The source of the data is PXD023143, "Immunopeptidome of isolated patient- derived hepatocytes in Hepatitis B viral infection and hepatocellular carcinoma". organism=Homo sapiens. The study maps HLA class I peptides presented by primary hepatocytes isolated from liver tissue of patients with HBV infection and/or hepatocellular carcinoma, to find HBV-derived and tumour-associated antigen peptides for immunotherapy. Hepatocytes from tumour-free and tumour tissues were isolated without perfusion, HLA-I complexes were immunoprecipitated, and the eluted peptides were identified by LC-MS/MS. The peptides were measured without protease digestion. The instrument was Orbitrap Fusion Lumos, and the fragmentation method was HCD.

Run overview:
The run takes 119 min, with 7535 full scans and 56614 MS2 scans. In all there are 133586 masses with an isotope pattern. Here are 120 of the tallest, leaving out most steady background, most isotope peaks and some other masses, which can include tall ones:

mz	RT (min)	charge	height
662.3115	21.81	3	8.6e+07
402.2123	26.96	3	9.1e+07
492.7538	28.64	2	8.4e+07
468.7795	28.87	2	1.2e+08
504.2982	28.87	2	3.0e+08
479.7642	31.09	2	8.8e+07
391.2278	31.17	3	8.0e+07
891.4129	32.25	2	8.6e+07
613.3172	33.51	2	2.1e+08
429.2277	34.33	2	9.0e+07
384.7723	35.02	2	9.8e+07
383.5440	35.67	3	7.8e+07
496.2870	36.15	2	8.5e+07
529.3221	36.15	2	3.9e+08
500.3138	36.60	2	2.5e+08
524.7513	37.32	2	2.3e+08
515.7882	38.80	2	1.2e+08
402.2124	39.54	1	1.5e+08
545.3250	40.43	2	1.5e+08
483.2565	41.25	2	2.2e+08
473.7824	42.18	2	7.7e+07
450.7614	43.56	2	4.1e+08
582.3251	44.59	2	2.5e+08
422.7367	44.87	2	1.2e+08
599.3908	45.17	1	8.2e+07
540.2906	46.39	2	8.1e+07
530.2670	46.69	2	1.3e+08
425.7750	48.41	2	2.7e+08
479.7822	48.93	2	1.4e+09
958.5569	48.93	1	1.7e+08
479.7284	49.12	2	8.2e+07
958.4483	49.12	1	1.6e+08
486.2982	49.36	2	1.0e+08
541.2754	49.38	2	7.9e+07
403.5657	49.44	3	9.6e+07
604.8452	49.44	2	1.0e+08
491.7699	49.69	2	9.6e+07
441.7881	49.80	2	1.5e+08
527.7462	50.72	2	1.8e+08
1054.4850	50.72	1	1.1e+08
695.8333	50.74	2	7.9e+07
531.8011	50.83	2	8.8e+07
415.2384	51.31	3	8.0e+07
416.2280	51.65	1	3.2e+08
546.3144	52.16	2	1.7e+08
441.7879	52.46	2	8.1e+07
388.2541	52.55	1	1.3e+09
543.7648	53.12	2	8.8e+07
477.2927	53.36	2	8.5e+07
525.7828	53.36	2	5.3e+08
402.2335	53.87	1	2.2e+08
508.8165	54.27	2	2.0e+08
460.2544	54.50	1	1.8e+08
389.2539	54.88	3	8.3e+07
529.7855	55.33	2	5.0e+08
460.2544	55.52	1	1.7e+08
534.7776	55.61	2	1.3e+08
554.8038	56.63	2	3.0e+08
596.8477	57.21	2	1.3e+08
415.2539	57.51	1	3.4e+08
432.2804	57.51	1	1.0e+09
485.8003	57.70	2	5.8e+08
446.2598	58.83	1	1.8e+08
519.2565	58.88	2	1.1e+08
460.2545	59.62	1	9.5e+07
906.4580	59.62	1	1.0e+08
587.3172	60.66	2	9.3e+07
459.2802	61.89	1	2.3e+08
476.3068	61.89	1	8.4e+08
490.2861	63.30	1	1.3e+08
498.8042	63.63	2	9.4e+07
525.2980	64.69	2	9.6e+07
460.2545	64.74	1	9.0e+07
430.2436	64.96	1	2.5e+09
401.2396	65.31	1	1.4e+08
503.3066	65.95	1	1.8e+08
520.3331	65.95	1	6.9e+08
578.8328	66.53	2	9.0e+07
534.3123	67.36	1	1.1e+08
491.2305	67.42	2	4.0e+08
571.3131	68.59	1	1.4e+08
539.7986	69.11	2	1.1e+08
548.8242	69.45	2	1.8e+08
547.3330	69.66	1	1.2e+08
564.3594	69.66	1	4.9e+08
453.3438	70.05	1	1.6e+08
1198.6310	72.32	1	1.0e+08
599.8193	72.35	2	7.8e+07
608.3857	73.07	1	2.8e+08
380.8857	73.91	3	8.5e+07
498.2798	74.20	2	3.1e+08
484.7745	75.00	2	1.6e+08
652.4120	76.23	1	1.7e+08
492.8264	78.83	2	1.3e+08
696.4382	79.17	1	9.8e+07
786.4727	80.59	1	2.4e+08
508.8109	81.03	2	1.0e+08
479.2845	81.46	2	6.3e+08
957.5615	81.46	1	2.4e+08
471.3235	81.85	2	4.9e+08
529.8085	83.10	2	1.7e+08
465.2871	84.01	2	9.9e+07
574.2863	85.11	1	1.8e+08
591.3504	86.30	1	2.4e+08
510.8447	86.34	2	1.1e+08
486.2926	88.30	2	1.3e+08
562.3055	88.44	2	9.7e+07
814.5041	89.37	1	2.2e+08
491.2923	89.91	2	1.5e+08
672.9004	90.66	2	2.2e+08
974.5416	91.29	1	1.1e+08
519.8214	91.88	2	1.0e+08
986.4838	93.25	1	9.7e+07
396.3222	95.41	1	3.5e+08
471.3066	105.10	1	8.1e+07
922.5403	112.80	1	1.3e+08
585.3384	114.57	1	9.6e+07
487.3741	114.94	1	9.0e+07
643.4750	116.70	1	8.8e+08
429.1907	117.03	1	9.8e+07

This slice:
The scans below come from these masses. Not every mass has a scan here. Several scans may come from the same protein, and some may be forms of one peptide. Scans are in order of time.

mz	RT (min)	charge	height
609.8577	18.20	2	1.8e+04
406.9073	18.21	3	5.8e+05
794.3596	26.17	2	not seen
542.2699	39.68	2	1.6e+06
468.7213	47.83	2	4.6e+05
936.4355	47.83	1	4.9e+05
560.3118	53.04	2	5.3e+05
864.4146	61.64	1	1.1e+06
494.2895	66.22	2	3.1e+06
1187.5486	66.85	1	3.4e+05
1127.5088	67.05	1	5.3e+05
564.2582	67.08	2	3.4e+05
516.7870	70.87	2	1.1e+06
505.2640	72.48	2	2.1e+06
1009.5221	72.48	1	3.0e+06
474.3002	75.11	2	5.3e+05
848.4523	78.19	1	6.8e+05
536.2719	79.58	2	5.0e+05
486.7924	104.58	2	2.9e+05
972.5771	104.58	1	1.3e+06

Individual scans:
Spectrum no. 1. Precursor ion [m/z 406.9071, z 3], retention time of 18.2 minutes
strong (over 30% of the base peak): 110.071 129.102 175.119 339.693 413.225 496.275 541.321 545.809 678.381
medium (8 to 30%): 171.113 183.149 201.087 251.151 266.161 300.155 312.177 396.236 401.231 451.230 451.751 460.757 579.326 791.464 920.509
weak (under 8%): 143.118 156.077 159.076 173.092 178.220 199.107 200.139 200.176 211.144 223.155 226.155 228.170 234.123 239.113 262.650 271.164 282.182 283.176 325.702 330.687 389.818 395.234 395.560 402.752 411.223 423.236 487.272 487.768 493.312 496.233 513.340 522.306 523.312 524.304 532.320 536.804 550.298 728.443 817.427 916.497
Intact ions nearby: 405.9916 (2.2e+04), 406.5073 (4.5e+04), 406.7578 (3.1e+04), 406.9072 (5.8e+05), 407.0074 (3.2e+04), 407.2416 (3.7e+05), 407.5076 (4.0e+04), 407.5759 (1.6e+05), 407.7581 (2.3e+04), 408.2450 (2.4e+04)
Ions assigned:
- y1 +R, 175.119
- y2 +H, 312.177
- y3 +T, 413.225
- y4 +K, 541.321
- y4++, 271.164
- y5++ +H, 339.693
- y6 +L, 791.464
- y6++, 396.236
- y7 +E, 920.509
- y7++, 460.757
- y8++ +A, 496.275
- y9++ +V, 545.809
- b2 +KV, 228.170
- y4-H2O, 523.312
- y4-NH3++, 262.650
- y5-H2O++, 330.687
- y7-H2O++, 451.751
- y8-H2O++, 487.272
- y9-H2O++, 536.804
- b2-NH3, 211.144
- b3-NH3, 282.182
- b4-NH3, 411.223
- b5-NH3, 524.304
- b7-NH3++, 395.234
- a2, 200.176
- prec-NH3+++, 401.231
- VA-CO internal, 143.118
- VA internal, 171.113
- AE-CO internal, 173.092
- AE internal, 201.087
- LH-CO internal, 223.155
- TH internal, 239.113
- LH internal, 251.151
- HK internal, 266.161
- VAE internal, 300.155
- AELH internal, 451.230
- immonium H, 110.071
Candidate peptides:
1. KVAELHKTHR 0.99

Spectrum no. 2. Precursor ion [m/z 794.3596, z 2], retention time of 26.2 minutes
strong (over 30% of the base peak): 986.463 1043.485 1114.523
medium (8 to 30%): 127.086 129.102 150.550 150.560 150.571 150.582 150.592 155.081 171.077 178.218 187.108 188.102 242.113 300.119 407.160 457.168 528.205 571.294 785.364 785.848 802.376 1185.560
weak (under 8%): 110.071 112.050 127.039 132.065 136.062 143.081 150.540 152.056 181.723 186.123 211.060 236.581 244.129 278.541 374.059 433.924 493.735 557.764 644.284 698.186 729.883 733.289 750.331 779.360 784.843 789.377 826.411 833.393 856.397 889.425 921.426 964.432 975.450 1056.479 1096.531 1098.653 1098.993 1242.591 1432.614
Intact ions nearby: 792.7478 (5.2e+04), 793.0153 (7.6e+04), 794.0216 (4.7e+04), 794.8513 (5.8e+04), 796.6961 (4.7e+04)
Ions assigned: nothing assigned
Candidate peptides: no peptide assigned

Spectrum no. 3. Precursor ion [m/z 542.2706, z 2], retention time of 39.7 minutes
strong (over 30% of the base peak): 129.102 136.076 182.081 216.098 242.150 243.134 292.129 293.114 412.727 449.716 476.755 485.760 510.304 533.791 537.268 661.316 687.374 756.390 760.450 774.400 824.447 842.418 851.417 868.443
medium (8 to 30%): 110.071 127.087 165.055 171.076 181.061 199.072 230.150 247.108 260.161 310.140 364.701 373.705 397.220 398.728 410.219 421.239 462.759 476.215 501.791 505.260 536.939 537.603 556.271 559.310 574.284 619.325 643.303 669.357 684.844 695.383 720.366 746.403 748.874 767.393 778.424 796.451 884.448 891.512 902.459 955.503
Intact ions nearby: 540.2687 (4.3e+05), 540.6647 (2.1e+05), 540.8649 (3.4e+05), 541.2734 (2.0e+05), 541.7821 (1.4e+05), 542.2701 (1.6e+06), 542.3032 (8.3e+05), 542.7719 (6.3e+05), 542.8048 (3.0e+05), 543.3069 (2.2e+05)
Ions assigned:
- y1 +Y, 182.081
- y2 +Q, 310.140
- y6, 767.393
- y7 +T, 868.443
- b2 +SQ, 216.098
- b5 +TKE, 574.284
- b6 +S, 661.316
- b7 +L, 774.400
- b8 +Q, 902.459
- y2-H2O, 292.129
- y2-NH3, 293.114
- y7-NH3, 851.417
- b2-NH3, 199.072
- b5-H2O, 556.271
- b6-H2O, 643.303
- b7-H2O, 756.390
- b8-H2O, 884.448
- a7, 746.403
- immonium Y, 136.076
Candidate peptides:
1. SQTKESLQY 0.99

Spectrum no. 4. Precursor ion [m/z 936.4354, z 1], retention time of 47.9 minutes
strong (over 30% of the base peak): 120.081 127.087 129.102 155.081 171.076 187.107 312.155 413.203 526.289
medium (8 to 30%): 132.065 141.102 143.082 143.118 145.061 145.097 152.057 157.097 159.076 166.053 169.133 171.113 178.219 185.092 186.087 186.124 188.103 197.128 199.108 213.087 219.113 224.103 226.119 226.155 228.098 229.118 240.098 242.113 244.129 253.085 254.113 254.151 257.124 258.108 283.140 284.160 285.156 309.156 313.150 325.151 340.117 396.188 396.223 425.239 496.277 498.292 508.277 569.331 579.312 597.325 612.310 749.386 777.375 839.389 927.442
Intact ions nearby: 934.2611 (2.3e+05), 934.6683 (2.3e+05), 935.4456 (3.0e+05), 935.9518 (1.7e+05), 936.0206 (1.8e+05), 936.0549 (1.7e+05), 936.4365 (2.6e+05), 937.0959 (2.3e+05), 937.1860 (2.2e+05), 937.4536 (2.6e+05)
Ions assigned:
- y1 +M(ox), 166.053
- y2 +S, 253.085
- y3 +S, 340.117
- b2 +TP, 199.108
- b4 +VD, 413.203
- b5 +L, 526.289
- b6 +A, 597.325
- b5-H2O, 508.277
- b6-H2O, 579.312
- a2, 171.113
- a5, 498.292
- a6, 569.331
Candidate peptides:
1. TPVDLASSM(ox) 0.99

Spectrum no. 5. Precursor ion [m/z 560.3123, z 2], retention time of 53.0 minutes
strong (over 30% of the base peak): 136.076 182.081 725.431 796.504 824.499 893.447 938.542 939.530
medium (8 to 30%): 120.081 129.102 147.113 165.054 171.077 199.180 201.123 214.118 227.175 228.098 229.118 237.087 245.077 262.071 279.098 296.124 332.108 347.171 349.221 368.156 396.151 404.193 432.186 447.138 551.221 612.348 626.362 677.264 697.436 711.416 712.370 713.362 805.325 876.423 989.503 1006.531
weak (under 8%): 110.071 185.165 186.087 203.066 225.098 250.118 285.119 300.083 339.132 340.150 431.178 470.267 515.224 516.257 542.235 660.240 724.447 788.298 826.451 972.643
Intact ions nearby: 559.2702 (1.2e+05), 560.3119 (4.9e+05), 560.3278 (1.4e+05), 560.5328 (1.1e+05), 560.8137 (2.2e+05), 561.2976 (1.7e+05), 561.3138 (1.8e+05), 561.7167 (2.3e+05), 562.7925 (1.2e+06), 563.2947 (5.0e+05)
Ions assigned:
- y1 +Y, 182.081
- y2 +N, 296.124
- y7, 893.447
- y8 +L, 1006.531
- b2 +IL, 227.175
- b5 +NRE, 626.362
- b6 +V, 725.431
- b7 +V, 824.499
- b8 +N, 938.542
- y2-NH3, 279.098
- y7-NH3, 876.423
- y8-NH3, 989.503
- a2, 199.180
- a6, 697.436
- a7, 796.504
- EV-CO internal, 201.123
- VN internal, 214.118
- EV internal, 229.118
- immonium Y, 136.076
Candidate peptides:
1. ILNREVVNY 0.99

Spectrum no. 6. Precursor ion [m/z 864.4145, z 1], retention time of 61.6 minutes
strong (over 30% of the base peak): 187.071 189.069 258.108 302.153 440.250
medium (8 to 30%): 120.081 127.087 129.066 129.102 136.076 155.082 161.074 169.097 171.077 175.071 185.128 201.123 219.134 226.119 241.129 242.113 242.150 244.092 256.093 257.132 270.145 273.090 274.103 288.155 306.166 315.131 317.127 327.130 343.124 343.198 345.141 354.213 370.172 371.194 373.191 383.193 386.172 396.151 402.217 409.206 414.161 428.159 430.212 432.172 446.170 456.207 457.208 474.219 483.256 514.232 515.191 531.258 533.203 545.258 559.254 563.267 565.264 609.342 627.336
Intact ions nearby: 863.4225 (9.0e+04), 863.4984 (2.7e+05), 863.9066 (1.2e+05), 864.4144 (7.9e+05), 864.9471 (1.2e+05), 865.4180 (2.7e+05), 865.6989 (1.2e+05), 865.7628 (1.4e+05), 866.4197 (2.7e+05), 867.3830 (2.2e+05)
Ions assigned:
- y2 +SL, 219.134
- y3 +S, 306.166
- y6 +AGE, 563.267
- b2 +GM, 189.069
- b3 +I, 302.153
- b4 +A, 373.191
- b5 +G, 430.212
- b6 +E, 559.254
- y2-H2O, 201.123
- y3-H2O, 288.155
- y5-H2O, 474.219
- y6-H2O, 545.258
- a2, 161.074
- a5, 402.217
- a6, 531.258
- IAG internal, 242.150
- GES-H2O internal, 256.093
- AGE internal, 258.108
- GES internal, 274.103
- AGES internal, 345.141
- IAGE internal, 371.194
Candidate peptides:
1. GMIAGESSL 0.99

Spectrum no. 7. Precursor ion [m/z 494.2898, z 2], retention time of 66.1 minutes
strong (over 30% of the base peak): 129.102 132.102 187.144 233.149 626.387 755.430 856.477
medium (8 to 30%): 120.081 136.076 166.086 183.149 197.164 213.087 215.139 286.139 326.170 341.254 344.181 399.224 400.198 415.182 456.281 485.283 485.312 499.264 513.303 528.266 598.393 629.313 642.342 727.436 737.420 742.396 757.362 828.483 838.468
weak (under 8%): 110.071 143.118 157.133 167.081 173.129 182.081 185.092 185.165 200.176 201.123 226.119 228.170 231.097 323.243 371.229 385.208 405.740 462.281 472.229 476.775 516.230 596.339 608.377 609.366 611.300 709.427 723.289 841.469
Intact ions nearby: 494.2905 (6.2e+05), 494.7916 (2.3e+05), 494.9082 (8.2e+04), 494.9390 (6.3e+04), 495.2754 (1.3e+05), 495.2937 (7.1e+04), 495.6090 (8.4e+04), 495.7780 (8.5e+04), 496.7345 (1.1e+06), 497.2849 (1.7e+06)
Ions assigned:
- y1 +L, 132.102
- y2 +T, 233.149
- b2 +KV, 228.170
- b3 +I, 341.254
- b4 +D, 456.281
- b5 +G, 513.303
- b6 +L, 626.387
- b7 +E, 755.430
- b8 +T, 856.477
- y2-H2O, 215.139
- y3-H2O, 344.181
- y6-H2O, 629.313
- y7-H2O, 742.396
- y8-H2O, 841.469
- b3-H2O, 323.243
- b6-H2O, 608.377
- b6-NH3, 609.366
- b7-H2O, 737.420
- b8-H2O, 838.468
- a2, 200.176
- a5, 485.312
- a6, 598.393
- a7, 727.436
- a8, 828.483
- prec-H2O++, 485.283
- ET-H2O internal, 213.087
- ET internal, 231.097
- IDG internal, 286.139
- VIDG internal, 385.208
- IDGL internal, 399.224
- DGLE internal, 415.182
Candidate peptides:
1. KVIDGLETL 0.99

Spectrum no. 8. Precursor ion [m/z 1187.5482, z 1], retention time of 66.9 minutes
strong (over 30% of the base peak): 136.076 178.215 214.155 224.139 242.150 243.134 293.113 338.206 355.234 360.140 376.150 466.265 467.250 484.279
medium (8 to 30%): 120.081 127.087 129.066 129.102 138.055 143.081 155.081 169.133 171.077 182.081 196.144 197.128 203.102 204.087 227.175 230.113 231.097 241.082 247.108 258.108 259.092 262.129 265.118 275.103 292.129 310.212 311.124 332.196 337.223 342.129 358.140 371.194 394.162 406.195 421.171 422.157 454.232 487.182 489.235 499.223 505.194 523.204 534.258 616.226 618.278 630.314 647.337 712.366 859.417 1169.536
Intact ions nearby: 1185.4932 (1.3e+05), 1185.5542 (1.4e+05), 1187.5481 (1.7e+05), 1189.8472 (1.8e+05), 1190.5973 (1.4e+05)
Ions assigned:
- y1 +Y, 182.081
- y2 +E, 311.124
- b2 +QI, 242.150
- b3 +I, 355.234
- b4 +E, 484.279
- b5 +Y, 647.337
- y2-H2O, 293.113
- y3-H2O, 422.157
- y4-H2O, 523.204
- b4-H2O, 466.265
- b4-NH3, 467.250
- b5-NH3, 630.314
- b7-H2O, 859.417
- a2, 214.155
- prec-H2O, 1169.536
- TEE-H2O internal, 342.129
- TEE internal, 360.140
- EYT-H2O internal, 376.150
- EYT internal, 394.162
- IEY internal, 406.195
- immonium Y, 136.076
Candidate peptides:
1. QIIEYTEEY 0.99

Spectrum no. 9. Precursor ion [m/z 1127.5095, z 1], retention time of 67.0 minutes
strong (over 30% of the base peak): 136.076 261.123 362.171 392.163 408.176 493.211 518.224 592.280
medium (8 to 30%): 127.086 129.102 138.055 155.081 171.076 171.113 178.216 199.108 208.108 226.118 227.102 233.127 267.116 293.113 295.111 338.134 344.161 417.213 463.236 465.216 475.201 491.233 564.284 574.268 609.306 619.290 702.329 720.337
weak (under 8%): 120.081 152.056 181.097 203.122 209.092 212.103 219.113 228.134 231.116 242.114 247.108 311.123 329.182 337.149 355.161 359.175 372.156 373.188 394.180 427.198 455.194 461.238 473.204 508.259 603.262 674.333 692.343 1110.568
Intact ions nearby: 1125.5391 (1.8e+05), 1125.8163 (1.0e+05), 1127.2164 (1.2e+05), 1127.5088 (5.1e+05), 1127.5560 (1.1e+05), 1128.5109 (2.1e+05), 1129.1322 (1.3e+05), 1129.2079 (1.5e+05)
Ions assigned:
- y2 +EY, 311.123
- y3 +P, 408.176
- b2 +TP, 199.108
- b3 +Y, 362.171
- b4 +M, 493.211
- b5 +V, 592.280
- b6 +Q, 720.337
- y2-H2O, 293.113
- y4-H2O, 518.224
- b4-H2O, 475.201
- b5-H2O, 574.268
- b6-H2O, 702.329
- a2, 171.113
- a4, 465.216
- a5, 564.284
- a6, 692.343
- MV-CO internal, 203.122
- PE-H2O internal, 209.092
- QP internal, 226.118
- PE internal, 227.102
- VQ internal, 228.134
- MV internal, 231.116
- PY-CO internal, 233.127
- PY internal, 261.123
- YM-CO internal, 267.116
- YM internal, 295.111
- QPE-H2O internal, 337.149
- QPE internal, 355.161
- MVQ internal, 359.175
- PYM internal, 392.163
- YMV internal, 394.180
- PYMV internal, 491.233
- PYMVQ internal, 619.290
- immonium Y, 136.076
Candidate peptides:
1. TPYMVQPEY 0.99

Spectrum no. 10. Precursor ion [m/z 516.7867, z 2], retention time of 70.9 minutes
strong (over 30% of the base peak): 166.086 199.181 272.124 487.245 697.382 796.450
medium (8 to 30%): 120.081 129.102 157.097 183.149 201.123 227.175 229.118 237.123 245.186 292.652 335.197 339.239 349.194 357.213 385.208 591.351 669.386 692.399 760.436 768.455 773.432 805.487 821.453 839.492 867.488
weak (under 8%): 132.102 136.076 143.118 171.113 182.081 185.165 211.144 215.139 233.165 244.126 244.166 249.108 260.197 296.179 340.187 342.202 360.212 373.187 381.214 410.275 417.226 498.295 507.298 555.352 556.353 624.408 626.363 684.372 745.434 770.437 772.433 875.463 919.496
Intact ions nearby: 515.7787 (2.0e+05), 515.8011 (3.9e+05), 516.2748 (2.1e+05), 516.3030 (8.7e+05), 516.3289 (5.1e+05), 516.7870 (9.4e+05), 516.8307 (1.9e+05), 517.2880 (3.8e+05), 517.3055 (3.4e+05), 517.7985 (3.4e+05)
Ions assigned:
- y1 +F, 166.086
- y2 +A, 237.123
- b4, 487.245
- b4++, 244.126
- b5++ +P, 292.652
- b6 +I, 697.382
- b6++, 349.194
- b7 +V, 796.450
- b8 +A, 867.488
- b6-H2O++, 340.187
- a6, 669.386
- a7, 768.455
- a8, 839.492
- immonium F, 120.081
Candidate peptides:
1. RMAQPIVAF 0.99

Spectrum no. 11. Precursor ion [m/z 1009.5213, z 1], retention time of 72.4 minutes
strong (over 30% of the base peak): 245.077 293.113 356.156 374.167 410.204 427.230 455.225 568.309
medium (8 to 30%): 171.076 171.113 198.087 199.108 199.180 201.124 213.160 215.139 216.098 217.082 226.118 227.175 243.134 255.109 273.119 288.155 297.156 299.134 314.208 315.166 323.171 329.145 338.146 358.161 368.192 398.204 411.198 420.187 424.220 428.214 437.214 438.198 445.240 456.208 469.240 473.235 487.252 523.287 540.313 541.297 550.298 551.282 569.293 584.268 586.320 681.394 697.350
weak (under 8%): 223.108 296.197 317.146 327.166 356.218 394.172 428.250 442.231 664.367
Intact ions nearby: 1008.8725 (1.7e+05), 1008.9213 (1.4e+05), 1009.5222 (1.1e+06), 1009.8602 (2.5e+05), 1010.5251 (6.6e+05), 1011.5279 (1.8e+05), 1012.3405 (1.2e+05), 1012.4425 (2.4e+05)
Ions assigned:
- b3 +GTN, 273.119
- b4 +T, 374.167
- b5 +V, 473.235
- b6 +I, 586.320
- y2-H2O, 293.113
- b4-H2O, 356.156
- b5-H2O, 455.225
- b5-NH3, 456.208
- b6-H2O, 568.309
- b6-NH3, 569.293
- b7-H2O, 681.394
- a5, 445.240
- TVI-H2O internal, 296.197
- NTV-H2O internal, 297.156
- TNT-H2O internal, 299.134
- TVI internal, 314.208
- NTV internal, 315.166
- TNT internal, 317.146
- ILE internal, 356.218
- NTVI internal, 428.250
Candidate peptides:
1. GTNTVILEY 0.99

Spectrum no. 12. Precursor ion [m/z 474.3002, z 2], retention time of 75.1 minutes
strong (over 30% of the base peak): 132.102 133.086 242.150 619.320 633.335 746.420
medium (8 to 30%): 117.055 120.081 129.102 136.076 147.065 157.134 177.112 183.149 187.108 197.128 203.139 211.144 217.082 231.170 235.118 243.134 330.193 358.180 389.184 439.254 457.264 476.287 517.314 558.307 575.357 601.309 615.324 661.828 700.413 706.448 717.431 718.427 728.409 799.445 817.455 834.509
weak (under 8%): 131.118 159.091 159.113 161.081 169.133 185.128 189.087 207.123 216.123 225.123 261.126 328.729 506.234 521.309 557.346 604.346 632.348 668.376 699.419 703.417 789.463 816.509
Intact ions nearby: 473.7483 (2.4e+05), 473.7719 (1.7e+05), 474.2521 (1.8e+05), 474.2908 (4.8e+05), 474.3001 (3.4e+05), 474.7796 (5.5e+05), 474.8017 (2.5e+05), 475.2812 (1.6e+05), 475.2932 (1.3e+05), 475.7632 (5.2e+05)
Ions assigned:
- y1 +L, 132.102
- y2 +V, 231.170
- y6, 706.448
- y7 +Q, 834.509
- b2 +IQ, 242.150
- b4 +KF, 517.314
- b6 +IS, 717.431
- b2-NH3, 225.123
- b6-H2O, 699.419
- KFIS internal, 476.287
- immonium F, 120.081
Candidate peptides:
1. IQKFISVL 0.85

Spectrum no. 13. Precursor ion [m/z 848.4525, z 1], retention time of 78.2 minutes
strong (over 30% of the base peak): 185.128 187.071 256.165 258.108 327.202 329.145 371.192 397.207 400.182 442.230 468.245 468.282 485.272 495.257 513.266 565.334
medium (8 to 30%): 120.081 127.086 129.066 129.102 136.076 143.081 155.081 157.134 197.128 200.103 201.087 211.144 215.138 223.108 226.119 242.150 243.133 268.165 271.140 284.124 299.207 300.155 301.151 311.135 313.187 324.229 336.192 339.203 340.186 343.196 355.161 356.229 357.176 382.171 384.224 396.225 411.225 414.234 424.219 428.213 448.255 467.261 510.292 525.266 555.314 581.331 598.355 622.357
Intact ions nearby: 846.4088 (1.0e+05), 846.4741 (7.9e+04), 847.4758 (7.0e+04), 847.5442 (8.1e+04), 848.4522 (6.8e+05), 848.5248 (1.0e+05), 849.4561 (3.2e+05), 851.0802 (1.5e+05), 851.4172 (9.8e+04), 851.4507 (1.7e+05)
Ions assigned:
- y2 +GF, 223.108
- y3 +I, 336.192
- b2 +AL, 185.128
- b3 +A, 256.165
- b4 +A, 327.202
- b5 +G, 384.224
- b6 +E, 513.266
- b6-H2O, 495.257
- a2, 157.134
- a4, 299.207
- a5, 356.229
- a6, 485.272
- AAG internal, 200.103
- AGE internal, 258.108
- GEI internal, 300.155
- LAAG internal, 313.187
- AAGE internal, 329.145
- GEIG internal, 357.176
- AGEI internal, 371.192
- immonium F, 120.081
Candidate peptides:
1. ALAAGEIGF 0.99

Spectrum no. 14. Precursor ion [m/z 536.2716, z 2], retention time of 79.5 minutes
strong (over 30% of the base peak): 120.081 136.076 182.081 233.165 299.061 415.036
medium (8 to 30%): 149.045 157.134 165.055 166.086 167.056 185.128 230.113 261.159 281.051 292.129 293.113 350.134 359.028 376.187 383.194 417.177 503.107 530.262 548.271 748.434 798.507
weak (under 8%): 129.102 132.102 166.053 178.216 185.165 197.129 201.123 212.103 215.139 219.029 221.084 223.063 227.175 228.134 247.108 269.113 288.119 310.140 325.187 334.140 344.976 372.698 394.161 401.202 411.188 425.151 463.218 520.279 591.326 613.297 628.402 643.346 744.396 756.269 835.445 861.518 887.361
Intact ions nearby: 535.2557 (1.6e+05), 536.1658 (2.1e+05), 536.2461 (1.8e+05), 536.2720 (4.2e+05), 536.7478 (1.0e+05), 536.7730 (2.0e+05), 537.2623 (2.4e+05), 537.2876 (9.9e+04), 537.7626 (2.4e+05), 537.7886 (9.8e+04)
Ions assigned:
- y1 +Y, 182.081
- y2 +Q, 310.140
- y3 +T, 411.188
- b2 +LF, 261.159
- b3 +D, 376.187
- b5 +AT, 548.271
- y2-H2O, 292.129
- y2-NH3, 293.113
- y3-NH3, 394.161
- b5-H2O, 530.262
- b6-H2O, 643.346
- b7-H2O, 744.396
- a2, 233.165
- a5, 520.279
- DAT internal, 288.119
- FDA internal, 334.140
- DATL internal, 401.202
- immonium F, 120.081
- immonium Y, 136.076
Candidate peptides:
1. LFDATLTQY 0.99

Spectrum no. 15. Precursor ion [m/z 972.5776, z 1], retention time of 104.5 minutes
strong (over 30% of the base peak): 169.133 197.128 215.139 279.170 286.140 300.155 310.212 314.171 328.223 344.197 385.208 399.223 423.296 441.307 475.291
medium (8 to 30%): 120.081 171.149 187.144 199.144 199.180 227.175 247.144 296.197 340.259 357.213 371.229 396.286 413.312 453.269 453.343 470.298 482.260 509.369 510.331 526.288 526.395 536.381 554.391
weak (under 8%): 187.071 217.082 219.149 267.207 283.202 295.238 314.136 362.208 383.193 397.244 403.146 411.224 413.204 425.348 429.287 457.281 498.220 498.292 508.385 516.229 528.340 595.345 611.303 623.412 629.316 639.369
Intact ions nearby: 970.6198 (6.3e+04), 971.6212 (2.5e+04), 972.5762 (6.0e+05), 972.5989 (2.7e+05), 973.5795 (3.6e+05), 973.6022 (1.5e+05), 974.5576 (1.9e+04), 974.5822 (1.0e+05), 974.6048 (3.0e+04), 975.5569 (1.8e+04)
Ions assigned:
- y2 +FL, 279.170
- y4 +PV, 475.291
- b2 +VV, 199.144
- b3 +D, 314.171
- b4 +A, 385.208
- b5 +I, 498.292
- b6 +P, 595.345
- y4-H2O, 457.281
- a2, 171.149
- a4, 357.213
- a5, 470.298
- VDA internal, 286.140
- DAI internal, 300.155
- IPV internal, 310.212
- PVF internal, 344.197
- VDAI internal, 399.223
- immonium F, 120.081
Candidate peptides:
1. VVDAIPVFL 0.99

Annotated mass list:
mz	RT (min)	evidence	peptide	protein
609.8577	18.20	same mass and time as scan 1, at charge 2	KVAELHKTHR	EPB41L2
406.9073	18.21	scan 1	KVAELHKTHR	EPB41L2
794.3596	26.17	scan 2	unknown	-
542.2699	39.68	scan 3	SQTKESLQY	TRIP12
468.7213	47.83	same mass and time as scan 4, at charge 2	TPVDLASSM(ox)	AFF4
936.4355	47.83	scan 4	TPVDLASSM(ox)	AFF4
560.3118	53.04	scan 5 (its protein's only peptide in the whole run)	ILNREVVNY	RMI1 (rests on one peptide)
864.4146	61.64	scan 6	GMIAGESSL	ACACB (or a close relative)
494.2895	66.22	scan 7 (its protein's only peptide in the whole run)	KVIDGLETL	PPIL3 (rests on one peptide)
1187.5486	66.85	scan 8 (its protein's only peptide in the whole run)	QIIEYTEEY	CYP4V2 (rests on one peptide)
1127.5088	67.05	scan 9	TPYMVQPEY	LDB2
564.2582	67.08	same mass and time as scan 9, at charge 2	TPYMVQPEY	LDB2
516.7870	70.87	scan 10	RMAQPIVAF	AQR
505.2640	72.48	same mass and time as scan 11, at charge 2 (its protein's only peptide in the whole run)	GTNTVILEY	C2orf88 (rests on one peptide)
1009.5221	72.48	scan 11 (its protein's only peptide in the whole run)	GTNTVILEY	C2orf88 (rests on one peptide)
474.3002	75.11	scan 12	IQKFISVL	AQR
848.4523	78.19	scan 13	ALAAGEIGF	VPS35
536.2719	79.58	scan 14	LFDATLTQY	TTC38
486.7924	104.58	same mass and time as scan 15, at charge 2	VVDAIPVFL	TRIP12
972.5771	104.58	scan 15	VVDAIPVFL	TRIP12

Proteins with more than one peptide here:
- Scans 3 and 15: 2 peptides of E3 ubiquitin-protein ligase TRIP12 (TRIP12, Q14669). These scans cover residues 519-527 and 1767-1775 of its 1992 residues.
- Scans 10 and 12: 2 peptides of RNA helicase aquarius (AQR, O60306). These scans cover residues 226-233 and 509-517 of its 1485 residues.